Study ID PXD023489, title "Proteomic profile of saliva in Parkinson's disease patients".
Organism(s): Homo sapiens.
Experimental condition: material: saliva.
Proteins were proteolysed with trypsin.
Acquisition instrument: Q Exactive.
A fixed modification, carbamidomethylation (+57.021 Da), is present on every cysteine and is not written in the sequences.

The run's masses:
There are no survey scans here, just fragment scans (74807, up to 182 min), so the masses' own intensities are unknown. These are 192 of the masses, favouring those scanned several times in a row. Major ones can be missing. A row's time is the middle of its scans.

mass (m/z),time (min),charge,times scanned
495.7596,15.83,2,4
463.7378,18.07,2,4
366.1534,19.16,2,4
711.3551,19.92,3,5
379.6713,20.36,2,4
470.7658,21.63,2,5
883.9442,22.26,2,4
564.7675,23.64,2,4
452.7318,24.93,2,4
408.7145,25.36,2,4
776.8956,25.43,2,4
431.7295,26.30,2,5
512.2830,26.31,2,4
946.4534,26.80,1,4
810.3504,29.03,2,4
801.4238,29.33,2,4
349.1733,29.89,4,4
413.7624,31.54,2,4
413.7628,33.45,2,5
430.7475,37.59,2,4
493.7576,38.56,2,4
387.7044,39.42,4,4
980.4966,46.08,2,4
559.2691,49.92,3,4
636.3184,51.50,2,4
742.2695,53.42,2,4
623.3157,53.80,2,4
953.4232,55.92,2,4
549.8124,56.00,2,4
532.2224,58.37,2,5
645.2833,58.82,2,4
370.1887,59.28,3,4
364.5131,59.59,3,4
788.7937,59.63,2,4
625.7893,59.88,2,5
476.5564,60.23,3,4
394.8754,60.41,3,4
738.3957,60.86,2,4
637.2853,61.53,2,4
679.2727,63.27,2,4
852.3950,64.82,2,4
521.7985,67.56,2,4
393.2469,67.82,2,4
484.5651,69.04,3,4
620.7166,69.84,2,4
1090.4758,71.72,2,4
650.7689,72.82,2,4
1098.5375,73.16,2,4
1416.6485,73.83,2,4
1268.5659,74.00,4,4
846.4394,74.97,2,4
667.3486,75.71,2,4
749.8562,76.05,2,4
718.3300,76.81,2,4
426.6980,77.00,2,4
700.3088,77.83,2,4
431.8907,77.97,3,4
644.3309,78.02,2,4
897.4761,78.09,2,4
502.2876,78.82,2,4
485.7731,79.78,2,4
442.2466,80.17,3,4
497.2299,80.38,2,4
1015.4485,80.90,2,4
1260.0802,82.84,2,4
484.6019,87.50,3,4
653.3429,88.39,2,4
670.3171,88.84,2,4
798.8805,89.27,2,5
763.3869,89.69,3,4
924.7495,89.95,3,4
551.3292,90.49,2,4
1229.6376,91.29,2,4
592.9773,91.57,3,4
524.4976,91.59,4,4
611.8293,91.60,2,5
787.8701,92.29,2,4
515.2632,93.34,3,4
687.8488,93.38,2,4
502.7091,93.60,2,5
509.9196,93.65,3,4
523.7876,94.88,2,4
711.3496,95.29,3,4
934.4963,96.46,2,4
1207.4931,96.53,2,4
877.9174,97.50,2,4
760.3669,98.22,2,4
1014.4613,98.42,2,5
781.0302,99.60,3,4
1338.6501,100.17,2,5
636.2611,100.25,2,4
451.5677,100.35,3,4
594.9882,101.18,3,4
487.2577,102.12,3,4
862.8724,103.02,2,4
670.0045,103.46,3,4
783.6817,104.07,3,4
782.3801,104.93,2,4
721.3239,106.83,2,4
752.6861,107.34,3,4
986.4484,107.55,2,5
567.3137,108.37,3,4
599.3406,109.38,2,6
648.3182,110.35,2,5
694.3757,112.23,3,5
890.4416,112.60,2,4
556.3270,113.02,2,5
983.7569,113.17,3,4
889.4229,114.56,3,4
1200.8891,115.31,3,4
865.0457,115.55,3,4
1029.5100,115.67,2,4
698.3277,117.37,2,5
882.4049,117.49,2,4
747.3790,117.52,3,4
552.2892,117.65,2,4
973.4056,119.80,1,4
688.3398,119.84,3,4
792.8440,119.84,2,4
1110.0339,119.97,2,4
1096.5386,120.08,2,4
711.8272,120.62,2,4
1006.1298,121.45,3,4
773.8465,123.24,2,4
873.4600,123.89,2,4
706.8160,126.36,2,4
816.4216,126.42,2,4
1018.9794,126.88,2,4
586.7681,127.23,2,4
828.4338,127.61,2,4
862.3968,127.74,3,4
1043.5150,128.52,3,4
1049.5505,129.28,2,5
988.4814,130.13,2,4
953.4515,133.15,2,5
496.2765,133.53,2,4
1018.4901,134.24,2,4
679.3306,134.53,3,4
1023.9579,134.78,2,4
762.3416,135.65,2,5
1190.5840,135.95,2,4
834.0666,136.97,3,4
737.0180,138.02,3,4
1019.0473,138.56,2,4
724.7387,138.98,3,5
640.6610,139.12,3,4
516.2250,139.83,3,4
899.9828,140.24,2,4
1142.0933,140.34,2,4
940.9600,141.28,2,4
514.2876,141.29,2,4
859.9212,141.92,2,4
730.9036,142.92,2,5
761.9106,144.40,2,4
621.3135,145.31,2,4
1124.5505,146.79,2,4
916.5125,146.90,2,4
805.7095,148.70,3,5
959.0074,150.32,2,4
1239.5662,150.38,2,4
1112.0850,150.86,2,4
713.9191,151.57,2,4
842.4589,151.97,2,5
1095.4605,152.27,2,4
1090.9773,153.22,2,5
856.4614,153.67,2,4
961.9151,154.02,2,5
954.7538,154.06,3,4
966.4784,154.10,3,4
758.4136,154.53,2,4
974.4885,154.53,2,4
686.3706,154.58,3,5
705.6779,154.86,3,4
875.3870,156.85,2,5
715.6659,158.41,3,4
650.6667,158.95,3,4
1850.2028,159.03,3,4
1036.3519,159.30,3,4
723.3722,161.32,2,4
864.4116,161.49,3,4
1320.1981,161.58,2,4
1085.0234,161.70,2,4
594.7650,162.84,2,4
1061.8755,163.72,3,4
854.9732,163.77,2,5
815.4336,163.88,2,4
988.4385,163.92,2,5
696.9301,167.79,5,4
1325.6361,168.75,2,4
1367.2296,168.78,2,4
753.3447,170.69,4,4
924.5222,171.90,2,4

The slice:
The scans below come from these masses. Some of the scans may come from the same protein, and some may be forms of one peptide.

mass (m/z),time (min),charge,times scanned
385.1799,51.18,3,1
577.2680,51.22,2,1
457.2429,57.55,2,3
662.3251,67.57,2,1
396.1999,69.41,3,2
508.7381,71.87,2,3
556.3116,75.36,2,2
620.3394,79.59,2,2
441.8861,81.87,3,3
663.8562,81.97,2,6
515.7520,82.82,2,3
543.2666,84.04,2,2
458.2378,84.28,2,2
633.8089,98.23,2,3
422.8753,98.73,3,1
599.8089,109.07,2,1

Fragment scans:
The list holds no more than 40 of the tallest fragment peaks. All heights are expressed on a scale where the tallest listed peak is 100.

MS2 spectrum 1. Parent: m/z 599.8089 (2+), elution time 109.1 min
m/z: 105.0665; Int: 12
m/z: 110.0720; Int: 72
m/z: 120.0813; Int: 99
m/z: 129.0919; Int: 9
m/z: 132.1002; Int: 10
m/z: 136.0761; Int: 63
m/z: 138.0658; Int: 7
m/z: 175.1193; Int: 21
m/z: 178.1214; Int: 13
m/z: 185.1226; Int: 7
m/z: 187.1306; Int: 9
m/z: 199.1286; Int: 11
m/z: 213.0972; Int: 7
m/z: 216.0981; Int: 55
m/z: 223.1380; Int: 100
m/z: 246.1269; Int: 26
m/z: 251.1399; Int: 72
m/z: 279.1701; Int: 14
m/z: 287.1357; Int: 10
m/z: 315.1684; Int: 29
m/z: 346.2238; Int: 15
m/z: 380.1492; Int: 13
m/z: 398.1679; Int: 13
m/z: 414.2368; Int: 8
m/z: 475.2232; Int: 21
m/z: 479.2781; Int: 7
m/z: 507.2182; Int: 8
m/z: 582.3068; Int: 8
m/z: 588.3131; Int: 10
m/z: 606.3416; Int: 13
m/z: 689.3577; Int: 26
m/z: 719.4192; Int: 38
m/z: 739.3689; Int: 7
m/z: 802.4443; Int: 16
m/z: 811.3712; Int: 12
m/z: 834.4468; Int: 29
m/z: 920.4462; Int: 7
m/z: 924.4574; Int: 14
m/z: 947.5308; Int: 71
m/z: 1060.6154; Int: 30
Match: SQVVAGTNYFI
Certainty: very strong, 99%
Other possibilities: none
Peaks accounted for: 120.0813 is imm F, 132.1002 is y(1), 136.0761 is imm Y, 216.0981 is b(2), 279.1701 is y(2), 315.1684 is b(3), 414.2368 is b(4), 739.3689 is b(8)-18, 920.4462 is b(9)

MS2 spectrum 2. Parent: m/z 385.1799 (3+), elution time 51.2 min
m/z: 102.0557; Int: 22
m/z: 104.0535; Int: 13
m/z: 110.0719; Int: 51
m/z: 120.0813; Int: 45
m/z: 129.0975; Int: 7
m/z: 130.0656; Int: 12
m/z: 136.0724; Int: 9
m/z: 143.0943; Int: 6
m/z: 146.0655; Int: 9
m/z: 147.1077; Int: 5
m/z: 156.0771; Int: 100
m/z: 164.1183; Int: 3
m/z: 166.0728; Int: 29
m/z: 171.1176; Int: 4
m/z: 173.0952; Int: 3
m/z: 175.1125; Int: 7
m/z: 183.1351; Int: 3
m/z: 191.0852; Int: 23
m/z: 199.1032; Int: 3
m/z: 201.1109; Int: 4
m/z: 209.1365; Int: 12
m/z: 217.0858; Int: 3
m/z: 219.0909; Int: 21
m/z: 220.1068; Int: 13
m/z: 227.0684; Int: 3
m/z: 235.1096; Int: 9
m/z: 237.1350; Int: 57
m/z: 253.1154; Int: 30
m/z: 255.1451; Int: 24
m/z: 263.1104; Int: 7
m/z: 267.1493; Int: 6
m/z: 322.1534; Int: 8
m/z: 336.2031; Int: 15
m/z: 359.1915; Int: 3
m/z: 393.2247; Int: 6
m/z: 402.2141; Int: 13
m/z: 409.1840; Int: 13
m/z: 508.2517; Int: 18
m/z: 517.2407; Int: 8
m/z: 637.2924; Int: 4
Match: VHVGDEDFVH
Certainty: very strong, 99%
Other possibilities: none
Peaks accounted for: 102.0557 is imm E, 110.0719 is imm H, 120.0813 is imm F, 156.0771 is y(1), 237.1350 is b(2), 255.1451 is y(2), 336.2031 is b(3), 393.2247 is b(4), 402.2141 is y(3), 409.1840 is internal HVGD, 508.2517 is b(5), 517.2407 is y(4), 637.2924 is b(6)

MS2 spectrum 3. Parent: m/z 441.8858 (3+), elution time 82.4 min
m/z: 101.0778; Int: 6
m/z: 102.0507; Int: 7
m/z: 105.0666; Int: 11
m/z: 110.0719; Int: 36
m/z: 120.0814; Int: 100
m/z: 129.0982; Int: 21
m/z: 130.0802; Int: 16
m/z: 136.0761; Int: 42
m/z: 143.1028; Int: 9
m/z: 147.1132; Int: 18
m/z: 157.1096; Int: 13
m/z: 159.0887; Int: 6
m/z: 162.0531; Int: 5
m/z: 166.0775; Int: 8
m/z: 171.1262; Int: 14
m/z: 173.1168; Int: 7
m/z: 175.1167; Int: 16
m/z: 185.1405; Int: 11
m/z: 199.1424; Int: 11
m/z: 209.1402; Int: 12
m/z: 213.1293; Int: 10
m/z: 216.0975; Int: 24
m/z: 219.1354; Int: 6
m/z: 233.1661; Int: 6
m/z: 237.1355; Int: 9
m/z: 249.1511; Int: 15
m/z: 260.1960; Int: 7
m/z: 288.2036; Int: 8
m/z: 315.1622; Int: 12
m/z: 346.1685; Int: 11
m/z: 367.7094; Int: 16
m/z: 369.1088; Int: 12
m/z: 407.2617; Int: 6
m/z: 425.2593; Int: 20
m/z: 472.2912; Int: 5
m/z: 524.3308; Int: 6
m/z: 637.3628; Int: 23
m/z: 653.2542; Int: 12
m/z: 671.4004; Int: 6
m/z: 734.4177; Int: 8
Match: HVGDEDFVHLR
Certainty: very strong, 99%
Other possibilities: none
Peaks accounted for: 110.0719 is imm H, 120.0814 is imm F, 157.1096 is y(1)-18, 175.1167 is y(1), 209.1402 is a(2), 237.1355 is b(2), 288.2036 is y(2), 425.2593 is y(3), 524.3308 is y(4), 653.2542 is b(6), 671.4004 is y(5)

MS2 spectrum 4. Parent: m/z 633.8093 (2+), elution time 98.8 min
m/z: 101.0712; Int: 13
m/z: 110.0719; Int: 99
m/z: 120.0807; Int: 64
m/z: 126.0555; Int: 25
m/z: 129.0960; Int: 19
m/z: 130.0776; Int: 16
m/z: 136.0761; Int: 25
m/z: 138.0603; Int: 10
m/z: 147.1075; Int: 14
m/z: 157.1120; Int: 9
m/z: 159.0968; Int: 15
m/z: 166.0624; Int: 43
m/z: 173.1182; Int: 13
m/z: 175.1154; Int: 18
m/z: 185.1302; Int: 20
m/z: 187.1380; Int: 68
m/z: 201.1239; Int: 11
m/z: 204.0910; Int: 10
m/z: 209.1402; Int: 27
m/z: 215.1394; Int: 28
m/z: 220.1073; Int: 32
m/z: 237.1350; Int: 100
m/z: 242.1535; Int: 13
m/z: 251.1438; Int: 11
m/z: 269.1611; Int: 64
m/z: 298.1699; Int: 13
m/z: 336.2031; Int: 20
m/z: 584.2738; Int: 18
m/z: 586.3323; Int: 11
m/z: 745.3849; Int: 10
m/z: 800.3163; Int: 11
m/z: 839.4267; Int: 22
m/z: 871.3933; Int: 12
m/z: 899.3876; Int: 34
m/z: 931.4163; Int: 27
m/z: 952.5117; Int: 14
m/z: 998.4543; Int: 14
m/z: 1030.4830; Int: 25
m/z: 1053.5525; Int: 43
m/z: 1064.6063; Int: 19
Against scan 2, this peptide measures about 113.09 Da heavier. The peaks in common include that scan's b(2) and b(3). Moved by the same mass: that scan's y(1) to 269.1611 (y(2) here).
Match: VHVGDEDFVHL
Certainty: very strong, 99%
Other possibilities: none
Peaks accounted for: 110.0719 is imm H, 120.0807 is imm F, 209.1402 is a(2), 237.1350 is b(2), 269.1611 is y(2), 336.2031 is b(3), 584.2738 is y(10)^2, 871.3933 is a(8), 899.3876 is b(8), 931.4163 is y(8), 998.4543 is b(9), 1030.4830 is y(9)

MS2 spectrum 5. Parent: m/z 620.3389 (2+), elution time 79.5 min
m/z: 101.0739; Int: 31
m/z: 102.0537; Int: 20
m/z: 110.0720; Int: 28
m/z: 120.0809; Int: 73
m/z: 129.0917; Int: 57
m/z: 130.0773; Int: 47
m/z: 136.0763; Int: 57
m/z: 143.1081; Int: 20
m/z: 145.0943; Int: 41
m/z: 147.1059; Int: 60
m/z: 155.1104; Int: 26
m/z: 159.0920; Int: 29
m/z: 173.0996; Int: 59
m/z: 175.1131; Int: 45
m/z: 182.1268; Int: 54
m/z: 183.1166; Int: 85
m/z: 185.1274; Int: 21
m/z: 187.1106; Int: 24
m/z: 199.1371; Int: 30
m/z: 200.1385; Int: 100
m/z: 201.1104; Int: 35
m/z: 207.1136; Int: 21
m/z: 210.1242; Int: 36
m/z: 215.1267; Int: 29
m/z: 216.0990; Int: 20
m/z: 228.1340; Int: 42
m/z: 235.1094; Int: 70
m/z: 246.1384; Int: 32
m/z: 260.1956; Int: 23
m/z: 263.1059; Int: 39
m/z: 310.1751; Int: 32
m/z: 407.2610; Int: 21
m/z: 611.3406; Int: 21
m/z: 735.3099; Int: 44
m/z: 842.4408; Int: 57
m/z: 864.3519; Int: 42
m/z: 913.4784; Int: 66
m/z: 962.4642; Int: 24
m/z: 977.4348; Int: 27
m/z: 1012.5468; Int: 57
Match: QVVAGTNYFIK
Certainty: very strong, 99%
Other possibilities: none
Peaks accounted for: 120.0809 is imm F, 136.0763 is imm Y, 200.1385 is a(2), 210.1242 is b(2)-18, 228.1340 is b(2), 260.1956 is y(2), 310.1751 is b(3)-17, 407.2610 is y(3), 611.3406 is precursor-18^2, 842.4408 is y(7), 913.4784 is y(8), 962.4642 is b(9)-18, 1012.5468 is y(9)

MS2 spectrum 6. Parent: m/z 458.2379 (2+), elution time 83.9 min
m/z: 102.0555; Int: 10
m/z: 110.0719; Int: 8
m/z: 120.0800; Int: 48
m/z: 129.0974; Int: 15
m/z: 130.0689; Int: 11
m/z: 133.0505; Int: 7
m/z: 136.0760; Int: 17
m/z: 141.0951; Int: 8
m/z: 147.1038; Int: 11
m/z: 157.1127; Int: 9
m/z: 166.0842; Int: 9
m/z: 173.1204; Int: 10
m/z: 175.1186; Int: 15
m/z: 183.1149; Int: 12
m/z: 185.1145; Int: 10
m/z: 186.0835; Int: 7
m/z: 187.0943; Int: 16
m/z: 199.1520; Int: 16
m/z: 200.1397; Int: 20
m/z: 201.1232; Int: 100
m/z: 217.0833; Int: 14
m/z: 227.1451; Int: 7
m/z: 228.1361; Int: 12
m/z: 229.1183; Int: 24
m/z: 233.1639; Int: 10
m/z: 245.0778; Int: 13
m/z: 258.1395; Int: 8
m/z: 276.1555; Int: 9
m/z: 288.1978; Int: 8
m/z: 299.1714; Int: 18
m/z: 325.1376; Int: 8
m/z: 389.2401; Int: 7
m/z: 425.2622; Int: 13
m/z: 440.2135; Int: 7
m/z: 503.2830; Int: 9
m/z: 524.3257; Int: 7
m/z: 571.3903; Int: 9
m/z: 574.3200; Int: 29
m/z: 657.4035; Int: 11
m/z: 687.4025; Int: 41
Relative to scan 3, the neutral mass is about 408.17 Da lighter. Recurring here: scan 3's y(1), y(2), y(3) and y(4). Moved by the same mass: scan 3's b(6) to 245.0778 (b(2) here).
Match: EDFVHLR
Certainty: moderate, 75%
Other possibilities: none
Peaks accounted for: 102.0555 is a(1), 110.0719 is imm H, 120.0800 is imm F, 175.1186 is y(1), 217.0833 is a(2), 245.0778 is b(2), 288.1978 is y(2), 425.2622 is y(3), 524.3257 is y(4)

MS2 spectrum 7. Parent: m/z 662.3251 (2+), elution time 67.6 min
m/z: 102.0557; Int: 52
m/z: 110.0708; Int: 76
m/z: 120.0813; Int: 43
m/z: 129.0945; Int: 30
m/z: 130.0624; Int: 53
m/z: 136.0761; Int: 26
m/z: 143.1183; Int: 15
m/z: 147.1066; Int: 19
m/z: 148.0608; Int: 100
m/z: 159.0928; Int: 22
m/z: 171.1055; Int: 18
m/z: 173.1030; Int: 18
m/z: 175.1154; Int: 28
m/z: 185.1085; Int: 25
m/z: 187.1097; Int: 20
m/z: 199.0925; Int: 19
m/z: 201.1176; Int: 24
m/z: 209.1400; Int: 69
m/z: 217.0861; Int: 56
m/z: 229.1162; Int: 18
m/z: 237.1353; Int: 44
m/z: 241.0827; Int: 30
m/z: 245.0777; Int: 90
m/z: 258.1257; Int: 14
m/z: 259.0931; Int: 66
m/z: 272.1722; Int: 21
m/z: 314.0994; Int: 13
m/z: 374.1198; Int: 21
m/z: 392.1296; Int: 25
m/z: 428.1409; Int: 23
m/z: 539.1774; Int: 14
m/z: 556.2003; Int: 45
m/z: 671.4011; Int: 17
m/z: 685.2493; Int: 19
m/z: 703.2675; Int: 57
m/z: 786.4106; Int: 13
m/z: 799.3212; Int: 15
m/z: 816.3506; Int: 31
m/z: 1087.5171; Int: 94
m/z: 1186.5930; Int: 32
Match: HVGDEDFVHLR
Certainty: moderate, 80%
Other possibilities: none
Peaks accounted for: 102.0557 is imm E, 110.0708 is imm H, 120.0813 is imm F, 209.1400 is a(2), 237.1353 is b(2), 671.4011 is y(5), 1087.5171 is y(9), 1186.5930 is y(10)

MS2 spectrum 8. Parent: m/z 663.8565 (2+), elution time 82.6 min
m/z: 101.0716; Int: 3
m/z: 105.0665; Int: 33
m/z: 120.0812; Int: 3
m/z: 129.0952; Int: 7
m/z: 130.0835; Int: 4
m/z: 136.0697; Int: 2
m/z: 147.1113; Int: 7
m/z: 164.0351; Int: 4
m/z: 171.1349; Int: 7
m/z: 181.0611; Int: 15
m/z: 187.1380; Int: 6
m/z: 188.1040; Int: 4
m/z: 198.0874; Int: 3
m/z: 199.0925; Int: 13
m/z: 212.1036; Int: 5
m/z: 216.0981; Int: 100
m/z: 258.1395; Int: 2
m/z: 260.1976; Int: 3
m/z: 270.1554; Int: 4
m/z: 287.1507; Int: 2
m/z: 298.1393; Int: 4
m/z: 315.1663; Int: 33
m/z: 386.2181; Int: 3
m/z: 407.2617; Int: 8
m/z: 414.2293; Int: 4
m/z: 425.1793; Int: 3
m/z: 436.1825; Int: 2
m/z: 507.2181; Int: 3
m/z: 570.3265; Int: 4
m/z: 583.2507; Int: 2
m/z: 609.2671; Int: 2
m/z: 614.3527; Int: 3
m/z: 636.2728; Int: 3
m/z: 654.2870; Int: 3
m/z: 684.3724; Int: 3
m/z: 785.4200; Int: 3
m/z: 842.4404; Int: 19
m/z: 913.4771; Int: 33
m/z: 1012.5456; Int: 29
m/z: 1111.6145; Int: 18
Compared with scan 5, this peptide measures about 87.04 Da heavier. Recurring here: that scan's y(2), y(3), y(7), y(8) and y(9). Shifted by that mass: that scan's b(2) to 315.1663 (b(3) here).
Match: SQVVAGTNYFIK
Certainty: very strong, 99%
Other possibilities: none
Peaks accounted for: 101.0716 is imm Q, 120.0812 is imm F, 147.1113 is y(1), 188.1040 is a(2), 198.0874 is b(2)-18, 216.0981 is b(2), 260.1976 is y(2), 298.1393 is b(3)-17, 315.1663 is b(3), 407.2617 is y(3), 425.1793 is internal NYF, 436.1825 is internal GTNY, 570.3265 is y(4), 684.3724 is y(5), 785.4200 is y(6), 842.4404 is y(7), 913.4771 is y(8), 1012.5456 is y(9), 1111.6145 is y(10)

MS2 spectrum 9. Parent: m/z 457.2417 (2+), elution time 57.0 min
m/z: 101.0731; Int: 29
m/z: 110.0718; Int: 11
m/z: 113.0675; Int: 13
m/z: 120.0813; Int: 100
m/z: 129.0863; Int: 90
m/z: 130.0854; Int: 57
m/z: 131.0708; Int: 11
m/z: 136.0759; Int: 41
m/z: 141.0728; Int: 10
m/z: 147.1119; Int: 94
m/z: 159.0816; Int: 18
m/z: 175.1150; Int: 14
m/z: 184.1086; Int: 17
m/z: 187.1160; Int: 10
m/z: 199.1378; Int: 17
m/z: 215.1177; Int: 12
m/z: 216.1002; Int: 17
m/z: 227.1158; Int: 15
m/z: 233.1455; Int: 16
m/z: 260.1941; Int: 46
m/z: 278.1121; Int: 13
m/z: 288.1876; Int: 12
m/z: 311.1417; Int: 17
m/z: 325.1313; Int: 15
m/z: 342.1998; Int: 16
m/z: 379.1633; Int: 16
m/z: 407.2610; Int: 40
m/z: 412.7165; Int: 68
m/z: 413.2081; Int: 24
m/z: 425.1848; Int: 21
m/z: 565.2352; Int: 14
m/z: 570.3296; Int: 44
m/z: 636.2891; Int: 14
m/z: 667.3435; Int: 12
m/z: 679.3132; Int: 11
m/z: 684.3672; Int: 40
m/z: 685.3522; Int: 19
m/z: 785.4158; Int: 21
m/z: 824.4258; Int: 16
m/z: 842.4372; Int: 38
Compared with scan 5, the neutral mass is about 326.19 Da lighter. Recurring here: scan 5's y(2), y(3) and y(7).
Match: AGTNYFIK
Certainty: very strong, 99%
Other possibilities: none
Peaks accounted for: 120.0813 is imm F, 130.0854 is y(1)-17, 136.0759 is imm Y, 147.1119 is y(1), 260.1941 is y(2), 278.1121 is internal NY, 407.2610 is y(3), 412.7165 is y(7)-18^2, 413.2081 is y(7)-17^2, 570.3296 is y(4), 667.3435 is y(5)-17, 684.3672 is y(5), 785.4158 is y(6), 824.4258 is y(7)-18, 842.4372 is y(7)

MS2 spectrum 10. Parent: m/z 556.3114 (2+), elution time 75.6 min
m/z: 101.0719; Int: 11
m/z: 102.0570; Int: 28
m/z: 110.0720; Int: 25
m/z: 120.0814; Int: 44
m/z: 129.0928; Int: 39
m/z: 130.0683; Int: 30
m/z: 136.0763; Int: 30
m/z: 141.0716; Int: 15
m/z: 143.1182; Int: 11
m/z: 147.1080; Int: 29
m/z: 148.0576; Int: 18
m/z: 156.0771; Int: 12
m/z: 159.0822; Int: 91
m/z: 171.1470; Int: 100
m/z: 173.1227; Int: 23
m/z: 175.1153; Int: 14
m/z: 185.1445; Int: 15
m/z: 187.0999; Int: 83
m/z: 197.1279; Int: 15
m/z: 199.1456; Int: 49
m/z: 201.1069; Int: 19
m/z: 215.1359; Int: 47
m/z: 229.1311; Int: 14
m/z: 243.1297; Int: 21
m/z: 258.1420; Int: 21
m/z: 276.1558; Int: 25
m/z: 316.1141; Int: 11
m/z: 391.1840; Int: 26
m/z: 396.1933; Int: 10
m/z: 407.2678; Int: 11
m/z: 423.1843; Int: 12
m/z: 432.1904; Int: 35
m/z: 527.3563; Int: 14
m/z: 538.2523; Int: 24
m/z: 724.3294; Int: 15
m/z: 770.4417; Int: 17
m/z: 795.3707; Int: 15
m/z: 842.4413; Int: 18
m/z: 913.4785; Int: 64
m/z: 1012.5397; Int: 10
Against scan 5, the neutral mass is about 128.05 Da lighter. Recurring here: scan 5's y(3), y(7), y(8) and y(9).
Match: VVAGTNYFIK
Certainty: moderate, 70%
Other possibilities: none
Peaks accounted for: 120.0814 is imm F, 136.0763 is imm Y, 171.1470 is a(2), 199.1456 is b(2), 407.2678 is y(3), 842.4413 is y(7), 913.4785 is y(8), 1012.5397 is y(9)

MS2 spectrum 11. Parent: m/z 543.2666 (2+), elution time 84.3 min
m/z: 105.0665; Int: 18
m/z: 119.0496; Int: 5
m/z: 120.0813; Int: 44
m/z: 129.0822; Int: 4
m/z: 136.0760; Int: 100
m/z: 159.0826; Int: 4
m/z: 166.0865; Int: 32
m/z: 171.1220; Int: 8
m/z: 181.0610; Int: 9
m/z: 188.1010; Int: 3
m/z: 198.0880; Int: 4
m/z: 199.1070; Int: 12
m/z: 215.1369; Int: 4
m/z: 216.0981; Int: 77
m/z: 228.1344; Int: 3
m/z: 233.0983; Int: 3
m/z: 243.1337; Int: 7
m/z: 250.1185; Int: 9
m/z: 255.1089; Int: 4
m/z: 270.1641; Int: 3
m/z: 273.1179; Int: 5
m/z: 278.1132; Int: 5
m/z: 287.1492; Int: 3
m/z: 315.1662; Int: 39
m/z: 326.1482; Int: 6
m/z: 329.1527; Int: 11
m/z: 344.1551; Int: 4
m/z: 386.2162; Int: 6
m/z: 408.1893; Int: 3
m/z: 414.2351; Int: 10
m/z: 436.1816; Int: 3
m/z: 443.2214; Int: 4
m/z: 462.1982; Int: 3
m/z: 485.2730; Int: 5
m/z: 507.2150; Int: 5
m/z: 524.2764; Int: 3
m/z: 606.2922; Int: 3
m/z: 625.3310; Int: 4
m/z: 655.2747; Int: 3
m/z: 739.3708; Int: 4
Relative to scan 1, this peptide measures about 113.08 Da lighter. Shared peaks include that scan's b(2), b(3) and b(4). Shifted by that mass: scan 1's y(2) to 166.0865 (y(1) here).
Match: SQVVAGTNYF
Certainty: very strong, 99%
Other possibilities: none
Peaks accounted for: 120.0813 is imm F, 136.0760 is imm Y, 166.0865 is y(1), 188.1010 is a(2), 198.0880 is b(2)-18, 216.0981 is b(2), 228.1344 is internal QV, 250.1185 is internal NY-28, 255.1089 is internal GTN-18, 273.1179 is internal GTN, 278.1132 is internal NY, 315.1662 is b(3), 329.1527 is y(2), 344.1551 is internal AGTN, 414.2351 is b(4), 436.1816 is internal GTNY, 485.2730 is b(5), 625.3310 is b(7)-18, 655.2747 is y(6)-17, 739.3708 is b(8)-18

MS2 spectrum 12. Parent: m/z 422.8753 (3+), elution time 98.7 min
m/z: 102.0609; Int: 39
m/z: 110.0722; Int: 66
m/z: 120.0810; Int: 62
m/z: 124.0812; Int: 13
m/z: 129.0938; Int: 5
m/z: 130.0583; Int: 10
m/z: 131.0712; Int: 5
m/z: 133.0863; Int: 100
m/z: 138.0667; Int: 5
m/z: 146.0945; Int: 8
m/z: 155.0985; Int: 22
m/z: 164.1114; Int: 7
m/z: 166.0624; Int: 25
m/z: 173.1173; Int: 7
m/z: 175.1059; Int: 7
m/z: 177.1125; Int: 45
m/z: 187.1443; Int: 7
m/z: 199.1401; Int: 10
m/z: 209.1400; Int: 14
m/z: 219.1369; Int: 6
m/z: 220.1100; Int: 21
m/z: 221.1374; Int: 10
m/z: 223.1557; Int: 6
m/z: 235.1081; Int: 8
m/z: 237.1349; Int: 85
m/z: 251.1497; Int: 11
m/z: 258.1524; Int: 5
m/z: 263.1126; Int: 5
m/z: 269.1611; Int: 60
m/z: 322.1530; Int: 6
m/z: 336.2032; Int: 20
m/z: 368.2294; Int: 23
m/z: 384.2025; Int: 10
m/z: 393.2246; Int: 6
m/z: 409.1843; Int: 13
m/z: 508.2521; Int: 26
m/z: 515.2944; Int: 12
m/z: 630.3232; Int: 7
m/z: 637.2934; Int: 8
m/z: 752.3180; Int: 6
The same neutral mass as scan 4, at another charge and at about the same time. The peaks in common include scan 4's b(2), b(3) and y(2).
Match: VHVGDEDFVHL
Certainty: very strong, 99%
Other possibilities: none
Peaks accounted for: 110.0722 is imm H, 120.0810 is imm F, 209.1400 is a(2), 237.1349 is b(2), 251.1497 is y(2)-18, 258.1524 is y(4)^2, 269.1611 is y(2), 336.2032 is b(3), 368.2294 is y(3), 384.2025 is internal FVH, 393.2246 is b(4), 409.1843 is internal HVGD, 508.2521 is b(5), 515.2944 is y(4), 630.3232 is y(5), 637.2934 is b(6), 752.3180 is b(7)

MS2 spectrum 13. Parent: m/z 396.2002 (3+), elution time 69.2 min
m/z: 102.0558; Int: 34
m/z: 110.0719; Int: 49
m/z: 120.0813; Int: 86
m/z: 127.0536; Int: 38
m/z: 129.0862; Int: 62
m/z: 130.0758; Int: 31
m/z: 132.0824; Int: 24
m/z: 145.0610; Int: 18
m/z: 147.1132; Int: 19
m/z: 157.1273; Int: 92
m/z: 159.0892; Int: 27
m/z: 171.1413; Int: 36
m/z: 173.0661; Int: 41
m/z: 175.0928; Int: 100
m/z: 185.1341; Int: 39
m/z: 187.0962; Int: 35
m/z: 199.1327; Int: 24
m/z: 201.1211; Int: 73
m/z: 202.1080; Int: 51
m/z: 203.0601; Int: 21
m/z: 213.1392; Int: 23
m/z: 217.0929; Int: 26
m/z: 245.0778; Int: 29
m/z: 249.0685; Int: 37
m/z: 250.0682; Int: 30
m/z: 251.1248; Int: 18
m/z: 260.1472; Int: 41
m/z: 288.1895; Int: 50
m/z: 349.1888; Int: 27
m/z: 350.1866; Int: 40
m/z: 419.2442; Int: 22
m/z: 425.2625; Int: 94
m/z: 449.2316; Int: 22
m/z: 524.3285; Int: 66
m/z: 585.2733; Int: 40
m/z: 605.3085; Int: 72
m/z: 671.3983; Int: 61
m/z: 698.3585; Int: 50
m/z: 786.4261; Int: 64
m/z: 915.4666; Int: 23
Relative to scan 3, this peptide measures about 137.06 Da lighter. Shared peaks include scan 3's y(3), y(4) and y(5).
Match: VGDEDFVHLR
Certainty: very strong, 99%
Other possibilities: none
Peaks accounted for: 102.0558 is imm E, 110.0719 is imm H, 120.0813 is imm F, 425.2625 is y(3), 449.2316 is y(7)-18^2, 524.3285 is y(4), 671.3983 is y(5), 786.4261 is y(6), 915.4666 is y(7)

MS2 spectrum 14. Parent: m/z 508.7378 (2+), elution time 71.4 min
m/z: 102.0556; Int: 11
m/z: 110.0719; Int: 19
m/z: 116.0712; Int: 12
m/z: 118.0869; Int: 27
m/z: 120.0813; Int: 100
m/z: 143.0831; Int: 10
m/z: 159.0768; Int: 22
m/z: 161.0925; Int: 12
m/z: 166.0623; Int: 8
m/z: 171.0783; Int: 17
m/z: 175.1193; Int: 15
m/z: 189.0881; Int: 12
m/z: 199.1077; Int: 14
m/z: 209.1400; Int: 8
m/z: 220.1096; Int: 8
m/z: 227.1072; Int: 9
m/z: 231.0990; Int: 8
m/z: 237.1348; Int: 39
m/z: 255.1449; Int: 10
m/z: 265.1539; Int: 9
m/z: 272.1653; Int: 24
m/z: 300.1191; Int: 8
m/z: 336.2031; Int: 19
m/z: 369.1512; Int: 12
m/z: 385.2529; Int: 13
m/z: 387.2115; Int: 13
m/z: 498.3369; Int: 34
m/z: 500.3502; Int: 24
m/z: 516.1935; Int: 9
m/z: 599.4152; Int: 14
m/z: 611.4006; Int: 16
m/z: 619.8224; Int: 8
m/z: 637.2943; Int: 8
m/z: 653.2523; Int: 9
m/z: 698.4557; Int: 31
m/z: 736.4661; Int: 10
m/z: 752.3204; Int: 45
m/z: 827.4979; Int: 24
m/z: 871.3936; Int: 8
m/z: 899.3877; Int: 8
Compared with scan 2, this peptide measures about 137.06 Da lighter. Recurring here: that scan's b(2), b(3) and b(6). Shifted by that mass: that scan's y(2) to 118.0869 (y(1) here), y(3) to 265.1539 (y(2) here).
Match: VHVGDEDFV
Certainty: very strong, 98%
Other possibilities: none
Peaks accounted for: 102.0556 is imm E, 110.0719 is imm H, 118.0869 is y(1), 120.0813 is imm F, 209.1400 is a(2), 237.1348 is b(2), 265.1539 is y(2), 336.2031 is b(3), 637.2943 is b(6), 752.3204 is b(7), 871.3936 is a(8), 899.3877 is b(8)

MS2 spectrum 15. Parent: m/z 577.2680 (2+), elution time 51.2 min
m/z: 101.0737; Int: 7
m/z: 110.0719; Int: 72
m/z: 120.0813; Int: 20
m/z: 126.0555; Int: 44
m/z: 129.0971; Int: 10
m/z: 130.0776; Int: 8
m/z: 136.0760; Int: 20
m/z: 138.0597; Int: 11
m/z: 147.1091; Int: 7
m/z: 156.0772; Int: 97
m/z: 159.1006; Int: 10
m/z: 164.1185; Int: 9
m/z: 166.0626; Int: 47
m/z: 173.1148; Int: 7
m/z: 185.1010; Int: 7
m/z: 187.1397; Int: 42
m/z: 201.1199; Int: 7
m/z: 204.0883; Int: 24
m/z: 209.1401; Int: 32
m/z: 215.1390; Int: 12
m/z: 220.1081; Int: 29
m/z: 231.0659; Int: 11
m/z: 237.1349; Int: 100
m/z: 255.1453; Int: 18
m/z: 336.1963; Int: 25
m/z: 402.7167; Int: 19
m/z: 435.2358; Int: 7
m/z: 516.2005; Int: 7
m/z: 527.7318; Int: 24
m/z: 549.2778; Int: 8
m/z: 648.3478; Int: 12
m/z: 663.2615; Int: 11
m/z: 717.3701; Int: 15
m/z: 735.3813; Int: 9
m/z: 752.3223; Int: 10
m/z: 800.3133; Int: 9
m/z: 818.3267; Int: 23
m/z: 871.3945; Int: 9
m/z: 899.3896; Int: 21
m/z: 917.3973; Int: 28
The same neutral mass as scan 2, in a different charge state and at about the same time. The peaks in common include scan 2's b(2), y(1) and y(2).
Match: VHVGDEDFVH
Certainty: very strong, 99%
Other possibilities: none
Peaks accounted for: 110.0719 is imm H, 120.0813 is imm F, 156.0772 is y(1), 209.1401 is a(2), 237.1349 is b(2), 255.1453 is y(2), 527.7318 is y(9)^2, 752.3223 is b(7), 800.3133 is y(7)-18, 818.3267 is y(7), 871.3945 is a(8), 899.3896 is b(8), 917.3973 is y(8)

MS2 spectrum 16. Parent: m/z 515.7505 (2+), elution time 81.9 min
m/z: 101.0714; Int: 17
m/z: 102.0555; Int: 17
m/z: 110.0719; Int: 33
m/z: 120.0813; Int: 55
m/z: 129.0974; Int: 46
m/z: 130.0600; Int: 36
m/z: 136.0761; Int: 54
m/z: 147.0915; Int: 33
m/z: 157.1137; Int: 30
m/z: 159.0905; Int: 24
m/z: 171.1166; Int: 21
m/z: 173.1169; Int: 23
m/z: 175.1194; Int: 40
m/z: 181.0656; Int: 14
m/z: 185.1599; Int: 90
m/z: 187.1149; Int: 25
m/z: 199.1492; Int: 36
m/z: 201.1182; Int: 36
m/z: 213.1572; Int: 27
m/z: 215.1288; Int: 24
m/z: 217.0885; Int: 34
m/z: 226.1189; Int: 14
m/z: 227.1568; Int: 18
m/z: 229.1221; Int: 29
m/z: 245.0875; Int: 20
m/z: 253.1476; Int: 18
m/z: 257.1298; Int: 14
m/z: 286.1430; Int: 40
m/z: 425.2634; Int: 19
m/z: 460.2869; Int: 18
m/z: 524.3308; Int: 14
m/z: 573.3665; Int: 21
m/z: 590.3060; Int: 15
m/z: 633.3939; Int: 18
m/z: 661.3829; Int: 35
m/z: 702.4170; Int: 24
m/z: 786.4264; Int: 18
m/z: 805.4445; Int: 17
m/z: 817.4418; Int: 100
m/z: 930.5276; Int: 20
Against scan 13, the neutral mass is about 156.09 Da lighter. The peaks in common include that scan's y(3), y(4) and y(6).
Match: DEDFVHLR
Certainty: moderate, 70%
Other possibilities: none
Peaks accounted for: 102.0555 is imm E, 110.0719 is imm H, 120.0813 is imm F, 175.1194 is y(1), 425.2634 is y(3), 524.3308 is y(4), 786.4264 is y(6)

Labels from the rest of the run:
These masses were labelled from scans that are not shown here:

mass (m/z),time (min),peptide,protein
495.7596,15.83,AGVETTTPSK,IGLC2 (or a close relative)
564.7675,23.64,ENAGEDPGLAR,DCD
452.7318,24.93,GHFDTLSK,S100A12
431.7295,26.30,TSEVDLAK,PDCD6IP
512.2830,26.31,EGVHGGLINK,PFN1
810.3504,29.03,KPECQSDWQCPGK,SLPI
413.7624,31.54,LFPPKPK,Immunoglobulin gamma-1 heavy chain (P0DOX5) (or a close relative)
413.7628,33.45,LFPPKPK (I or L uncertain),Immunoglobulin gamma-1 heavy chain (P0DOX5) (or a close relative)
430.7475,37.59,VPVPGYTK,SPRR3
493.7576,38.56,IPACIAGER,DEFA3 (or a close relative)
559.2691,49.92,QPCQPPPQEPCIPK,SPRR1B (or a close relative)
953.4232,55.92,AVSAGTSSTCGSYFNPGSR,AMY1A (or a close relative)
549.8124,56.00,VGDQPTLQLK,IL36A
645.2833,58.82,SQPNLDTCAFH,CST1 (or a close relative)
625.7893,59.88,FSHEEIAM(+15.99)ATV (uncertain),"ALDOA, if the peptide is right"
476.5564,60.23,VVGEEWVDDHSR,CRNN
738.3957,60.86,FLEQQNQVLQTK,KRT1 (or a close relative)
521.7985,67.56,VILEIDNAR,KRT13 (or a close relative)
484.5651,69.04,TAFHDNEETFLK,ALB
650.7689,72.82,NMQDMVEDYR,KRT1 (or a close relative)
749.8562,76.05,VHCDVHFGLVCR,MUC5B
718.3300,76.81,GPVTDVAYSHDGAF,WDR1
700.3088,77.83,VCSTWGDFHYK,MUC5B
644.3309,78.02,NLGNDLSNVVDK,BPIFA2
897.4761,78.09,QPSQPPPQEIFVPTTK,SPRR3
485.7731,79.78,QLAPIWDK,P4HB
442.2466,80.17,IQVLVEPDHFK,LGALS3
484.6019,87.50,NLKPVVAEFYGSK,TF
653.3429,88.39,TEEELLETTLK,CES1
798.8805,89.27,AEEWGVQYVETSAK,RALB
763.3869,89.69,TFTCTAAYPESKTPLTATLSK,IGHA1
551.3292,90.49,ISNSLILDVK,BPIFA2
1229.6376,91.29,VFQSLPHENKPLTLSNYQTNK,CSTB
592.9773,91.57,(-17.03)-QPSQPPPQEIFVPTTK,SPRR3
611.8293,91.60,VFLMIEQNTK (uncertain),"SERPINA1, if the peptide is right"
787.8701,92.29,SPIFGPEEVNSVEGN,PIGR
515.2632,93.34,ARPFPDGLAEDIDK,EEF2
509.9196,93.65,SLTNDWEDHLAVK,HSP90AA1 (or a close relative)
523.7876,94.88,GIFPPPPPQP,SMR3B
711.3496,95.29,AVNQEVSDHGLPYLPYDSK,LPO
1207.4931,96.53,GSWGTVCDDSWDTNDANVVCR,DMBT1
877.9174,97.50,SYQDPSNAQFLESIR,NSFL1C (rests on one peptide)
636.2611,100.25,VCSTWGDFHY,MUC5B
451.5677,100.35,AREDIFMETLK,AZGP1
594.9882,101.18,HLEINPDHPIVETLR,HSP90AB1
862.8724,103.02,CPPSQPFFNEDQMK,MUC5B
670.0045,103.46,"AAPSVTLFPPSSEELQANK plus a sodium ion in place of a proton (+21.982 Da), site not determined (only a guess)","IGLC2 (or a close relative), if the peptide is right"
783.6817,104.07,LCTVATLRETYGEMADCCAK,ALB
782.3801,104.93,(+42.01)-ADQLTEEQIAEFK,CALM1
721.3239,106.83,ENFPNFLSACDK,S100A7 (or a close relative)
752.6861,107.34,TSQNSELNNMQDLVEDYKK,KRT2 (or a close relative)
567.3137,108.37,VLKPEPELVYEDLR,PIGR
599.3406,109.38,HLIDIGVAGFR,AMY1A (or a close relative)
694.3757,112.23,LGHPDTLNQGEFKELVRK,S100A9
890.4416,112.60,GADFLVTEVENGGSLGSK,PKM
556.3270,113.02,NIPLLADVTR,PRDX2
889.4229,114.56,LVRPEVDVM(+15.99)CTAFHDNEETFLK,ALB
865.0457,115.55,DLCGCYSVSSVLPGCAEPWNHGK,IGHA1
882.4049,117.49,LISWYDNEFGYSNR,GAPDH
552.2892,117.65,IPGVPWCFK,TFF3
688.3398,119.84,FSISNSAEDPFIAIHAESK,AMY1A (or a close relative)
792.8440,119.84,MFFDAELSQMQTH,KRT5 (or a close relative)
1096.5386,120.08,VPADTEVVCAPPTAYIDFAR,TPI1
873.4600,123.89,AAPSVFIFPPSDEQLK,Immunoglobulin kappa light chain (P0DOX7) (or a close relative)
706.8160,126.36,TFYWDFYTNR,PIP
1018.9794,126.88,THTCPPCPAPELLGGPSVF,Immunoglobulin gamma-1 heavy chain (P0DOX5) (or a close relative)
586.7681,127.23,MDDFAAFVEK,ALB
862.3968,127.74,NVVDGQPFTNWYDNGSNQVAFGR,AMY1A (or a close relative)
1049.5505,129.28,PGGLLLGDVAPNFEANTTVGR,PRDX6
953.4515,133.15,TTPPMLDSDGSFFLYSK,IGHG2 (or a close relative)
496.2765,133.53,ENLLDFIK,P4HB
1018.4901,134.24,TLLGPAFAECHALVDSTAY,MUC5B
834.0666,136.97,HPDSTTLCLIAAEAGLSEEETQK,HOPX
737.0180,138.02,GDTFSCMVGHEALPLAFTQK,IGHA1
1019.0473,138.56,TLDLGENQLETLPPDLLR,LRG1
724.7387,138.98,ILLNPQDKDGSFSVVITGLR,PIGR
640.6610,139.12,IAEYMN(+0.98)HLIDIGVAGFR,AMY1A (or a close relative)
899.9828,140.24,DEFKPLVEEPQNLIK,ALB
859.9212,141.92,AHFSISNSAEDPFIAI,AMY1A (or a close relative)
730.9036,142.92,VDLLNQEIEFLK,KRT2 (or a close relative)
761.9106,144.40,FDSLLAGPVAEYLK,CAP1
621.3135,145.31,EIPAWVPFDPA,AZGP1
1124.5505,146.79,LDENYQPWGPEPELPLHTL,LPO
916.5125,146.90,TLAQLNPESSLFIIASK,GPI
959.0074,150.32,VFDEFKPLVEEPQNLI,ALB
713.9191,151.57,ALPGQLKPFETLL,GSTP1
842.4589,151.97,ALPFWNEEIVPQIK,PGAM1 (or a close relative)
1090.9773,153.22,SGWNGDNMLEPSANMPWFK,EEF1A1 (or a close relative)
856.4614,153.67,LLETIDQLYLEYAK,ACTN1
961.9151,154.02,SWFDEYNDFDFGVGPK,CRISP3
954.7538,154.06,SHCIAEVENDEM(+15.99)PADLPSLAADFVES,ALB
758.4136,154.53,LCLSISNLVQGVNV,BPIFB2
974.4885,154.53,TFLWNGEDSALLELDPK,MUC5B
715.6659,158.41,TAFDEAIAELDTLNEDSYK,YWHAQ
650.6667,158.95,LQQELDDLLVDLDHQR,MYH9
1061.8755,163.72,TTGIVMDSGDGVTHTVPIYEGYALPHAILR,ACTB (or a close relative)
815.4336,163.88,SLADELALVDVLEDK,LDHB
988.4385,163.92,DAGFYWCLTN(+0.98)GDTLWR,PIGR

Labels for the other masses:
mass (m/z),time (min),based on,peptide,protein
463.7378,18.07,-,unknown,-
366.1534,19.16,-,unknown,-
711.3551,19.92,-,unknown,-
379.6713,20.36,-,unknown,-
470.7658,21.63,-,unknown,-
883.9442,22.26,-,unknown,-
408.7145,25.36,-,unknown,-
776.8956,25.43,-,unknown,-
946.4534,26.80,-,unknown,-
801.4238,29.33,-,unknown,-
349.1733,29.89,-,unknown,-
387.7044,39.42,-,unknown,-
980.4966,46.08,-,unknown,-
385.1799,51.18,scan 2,VHVGDEDFVH,CSTB
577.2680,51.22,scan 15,VHVGDEDFVH,CSTB
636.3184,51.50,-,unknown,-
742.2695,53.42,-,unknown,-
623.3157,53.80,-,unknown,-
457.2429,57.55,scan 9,AGTNYFIK,CSTB
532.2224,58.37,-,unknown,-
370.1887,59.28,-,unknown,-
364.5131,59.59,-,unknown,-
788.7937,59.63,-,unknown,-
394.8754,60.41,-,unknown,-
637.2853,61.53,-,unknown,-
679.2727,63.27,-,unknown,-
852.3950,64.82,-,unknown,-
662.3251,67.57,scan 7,HVGDEDFVHLR (uncertain),"CSTB, if the peptide is right"
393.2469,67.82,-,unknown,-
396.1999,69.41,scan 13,VGDEDFVHLR,CSTB
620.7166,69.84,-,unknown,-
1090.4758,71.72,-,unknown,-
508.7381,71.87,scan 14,VHVGDEDFV,CSTB
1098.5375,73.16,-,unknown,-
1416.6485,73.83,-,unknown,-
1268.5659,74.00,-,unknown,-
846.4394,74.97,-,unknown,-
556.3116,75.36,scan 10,VVAGTNYFIK (uncertain),"CSTB, if the peptide is right"
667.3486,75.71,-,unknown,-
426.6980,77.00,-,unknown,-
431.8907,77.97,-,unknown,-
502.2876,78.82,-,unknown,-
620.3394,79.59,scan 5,QVVAGTNYFIK,CSTB
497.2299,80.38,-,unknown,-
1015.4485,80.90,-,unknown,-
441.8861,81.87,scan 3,HVGDEDFVHLR,CSTB
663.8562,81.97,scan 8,SQVVAGTNYFIK,CSTB
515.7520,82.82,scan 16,DEDFVHLR (uncertain),"CSTB, if the peptide is right"
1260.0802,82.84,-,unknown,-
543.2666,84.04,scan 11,SQVVAGTNYF,CSTB
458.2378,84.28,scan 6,EDFVHLR (uncertain),"CSTB, if the peptide is right"
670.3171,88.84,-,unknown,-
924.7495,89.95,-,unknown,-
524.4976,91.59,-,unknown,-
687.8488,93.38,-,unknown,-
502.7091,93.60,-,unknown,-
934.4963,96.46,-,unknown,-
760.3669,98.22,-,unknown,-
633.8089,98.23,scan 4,VHVGDEDFVHL,CSTB
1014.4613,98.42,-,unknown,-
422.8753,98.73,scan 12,VHVGDEDFVHL,CSTB
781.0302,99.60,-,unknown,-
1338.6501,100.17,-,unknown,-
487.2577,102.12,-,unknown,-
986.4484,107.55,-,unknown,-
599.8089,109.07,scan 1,SQVVAGTNYFI,CSTB
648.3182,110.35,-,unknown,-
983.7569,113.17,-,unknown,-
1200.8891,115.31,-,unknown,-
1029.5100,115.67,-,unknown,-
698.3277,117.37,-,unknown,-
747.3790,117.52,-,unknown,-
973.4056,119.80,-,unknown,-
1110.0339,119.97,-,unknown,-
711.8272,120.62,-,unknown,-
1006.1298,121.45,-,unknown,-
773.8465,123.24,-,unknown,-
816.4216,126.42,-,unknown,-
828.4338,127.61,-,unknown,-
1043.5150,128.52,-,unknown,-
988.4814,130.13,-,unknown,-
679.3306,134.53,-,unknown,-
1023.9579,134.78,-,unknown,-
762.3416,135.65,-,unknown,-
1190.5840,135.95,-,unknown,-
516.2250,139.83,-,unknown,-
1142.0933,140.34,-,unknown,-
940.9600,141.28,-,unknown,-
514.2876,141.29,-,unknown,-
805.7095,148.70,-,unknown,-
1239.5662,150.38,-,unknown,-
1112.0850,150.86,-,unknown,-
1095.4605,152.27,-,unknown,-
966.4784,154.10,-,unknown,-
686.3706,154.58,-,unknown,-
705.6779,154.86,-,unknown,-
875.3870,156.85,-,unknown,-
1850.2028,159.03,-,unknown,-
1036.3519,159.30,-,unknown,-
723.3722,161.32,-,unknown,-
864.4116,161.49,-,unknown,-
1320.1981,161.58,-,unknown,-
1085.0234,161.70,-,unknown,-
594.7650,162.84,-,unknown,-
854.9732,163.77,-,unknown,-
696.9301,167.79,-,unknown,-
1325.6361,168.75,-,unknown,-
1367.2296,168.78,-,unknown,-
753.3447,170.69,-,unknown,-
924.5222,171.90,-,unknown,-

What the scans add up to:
- Scans 1, 2, 3, 4, 5, 8, 9, 11, 12, 13, 14 and 15: 10 peptides of Cystatin-B (CSTB, P04080). These scans cover residues 45-68 of its 98 residues. Scans 6, 7, 10 and 16 may belong here too.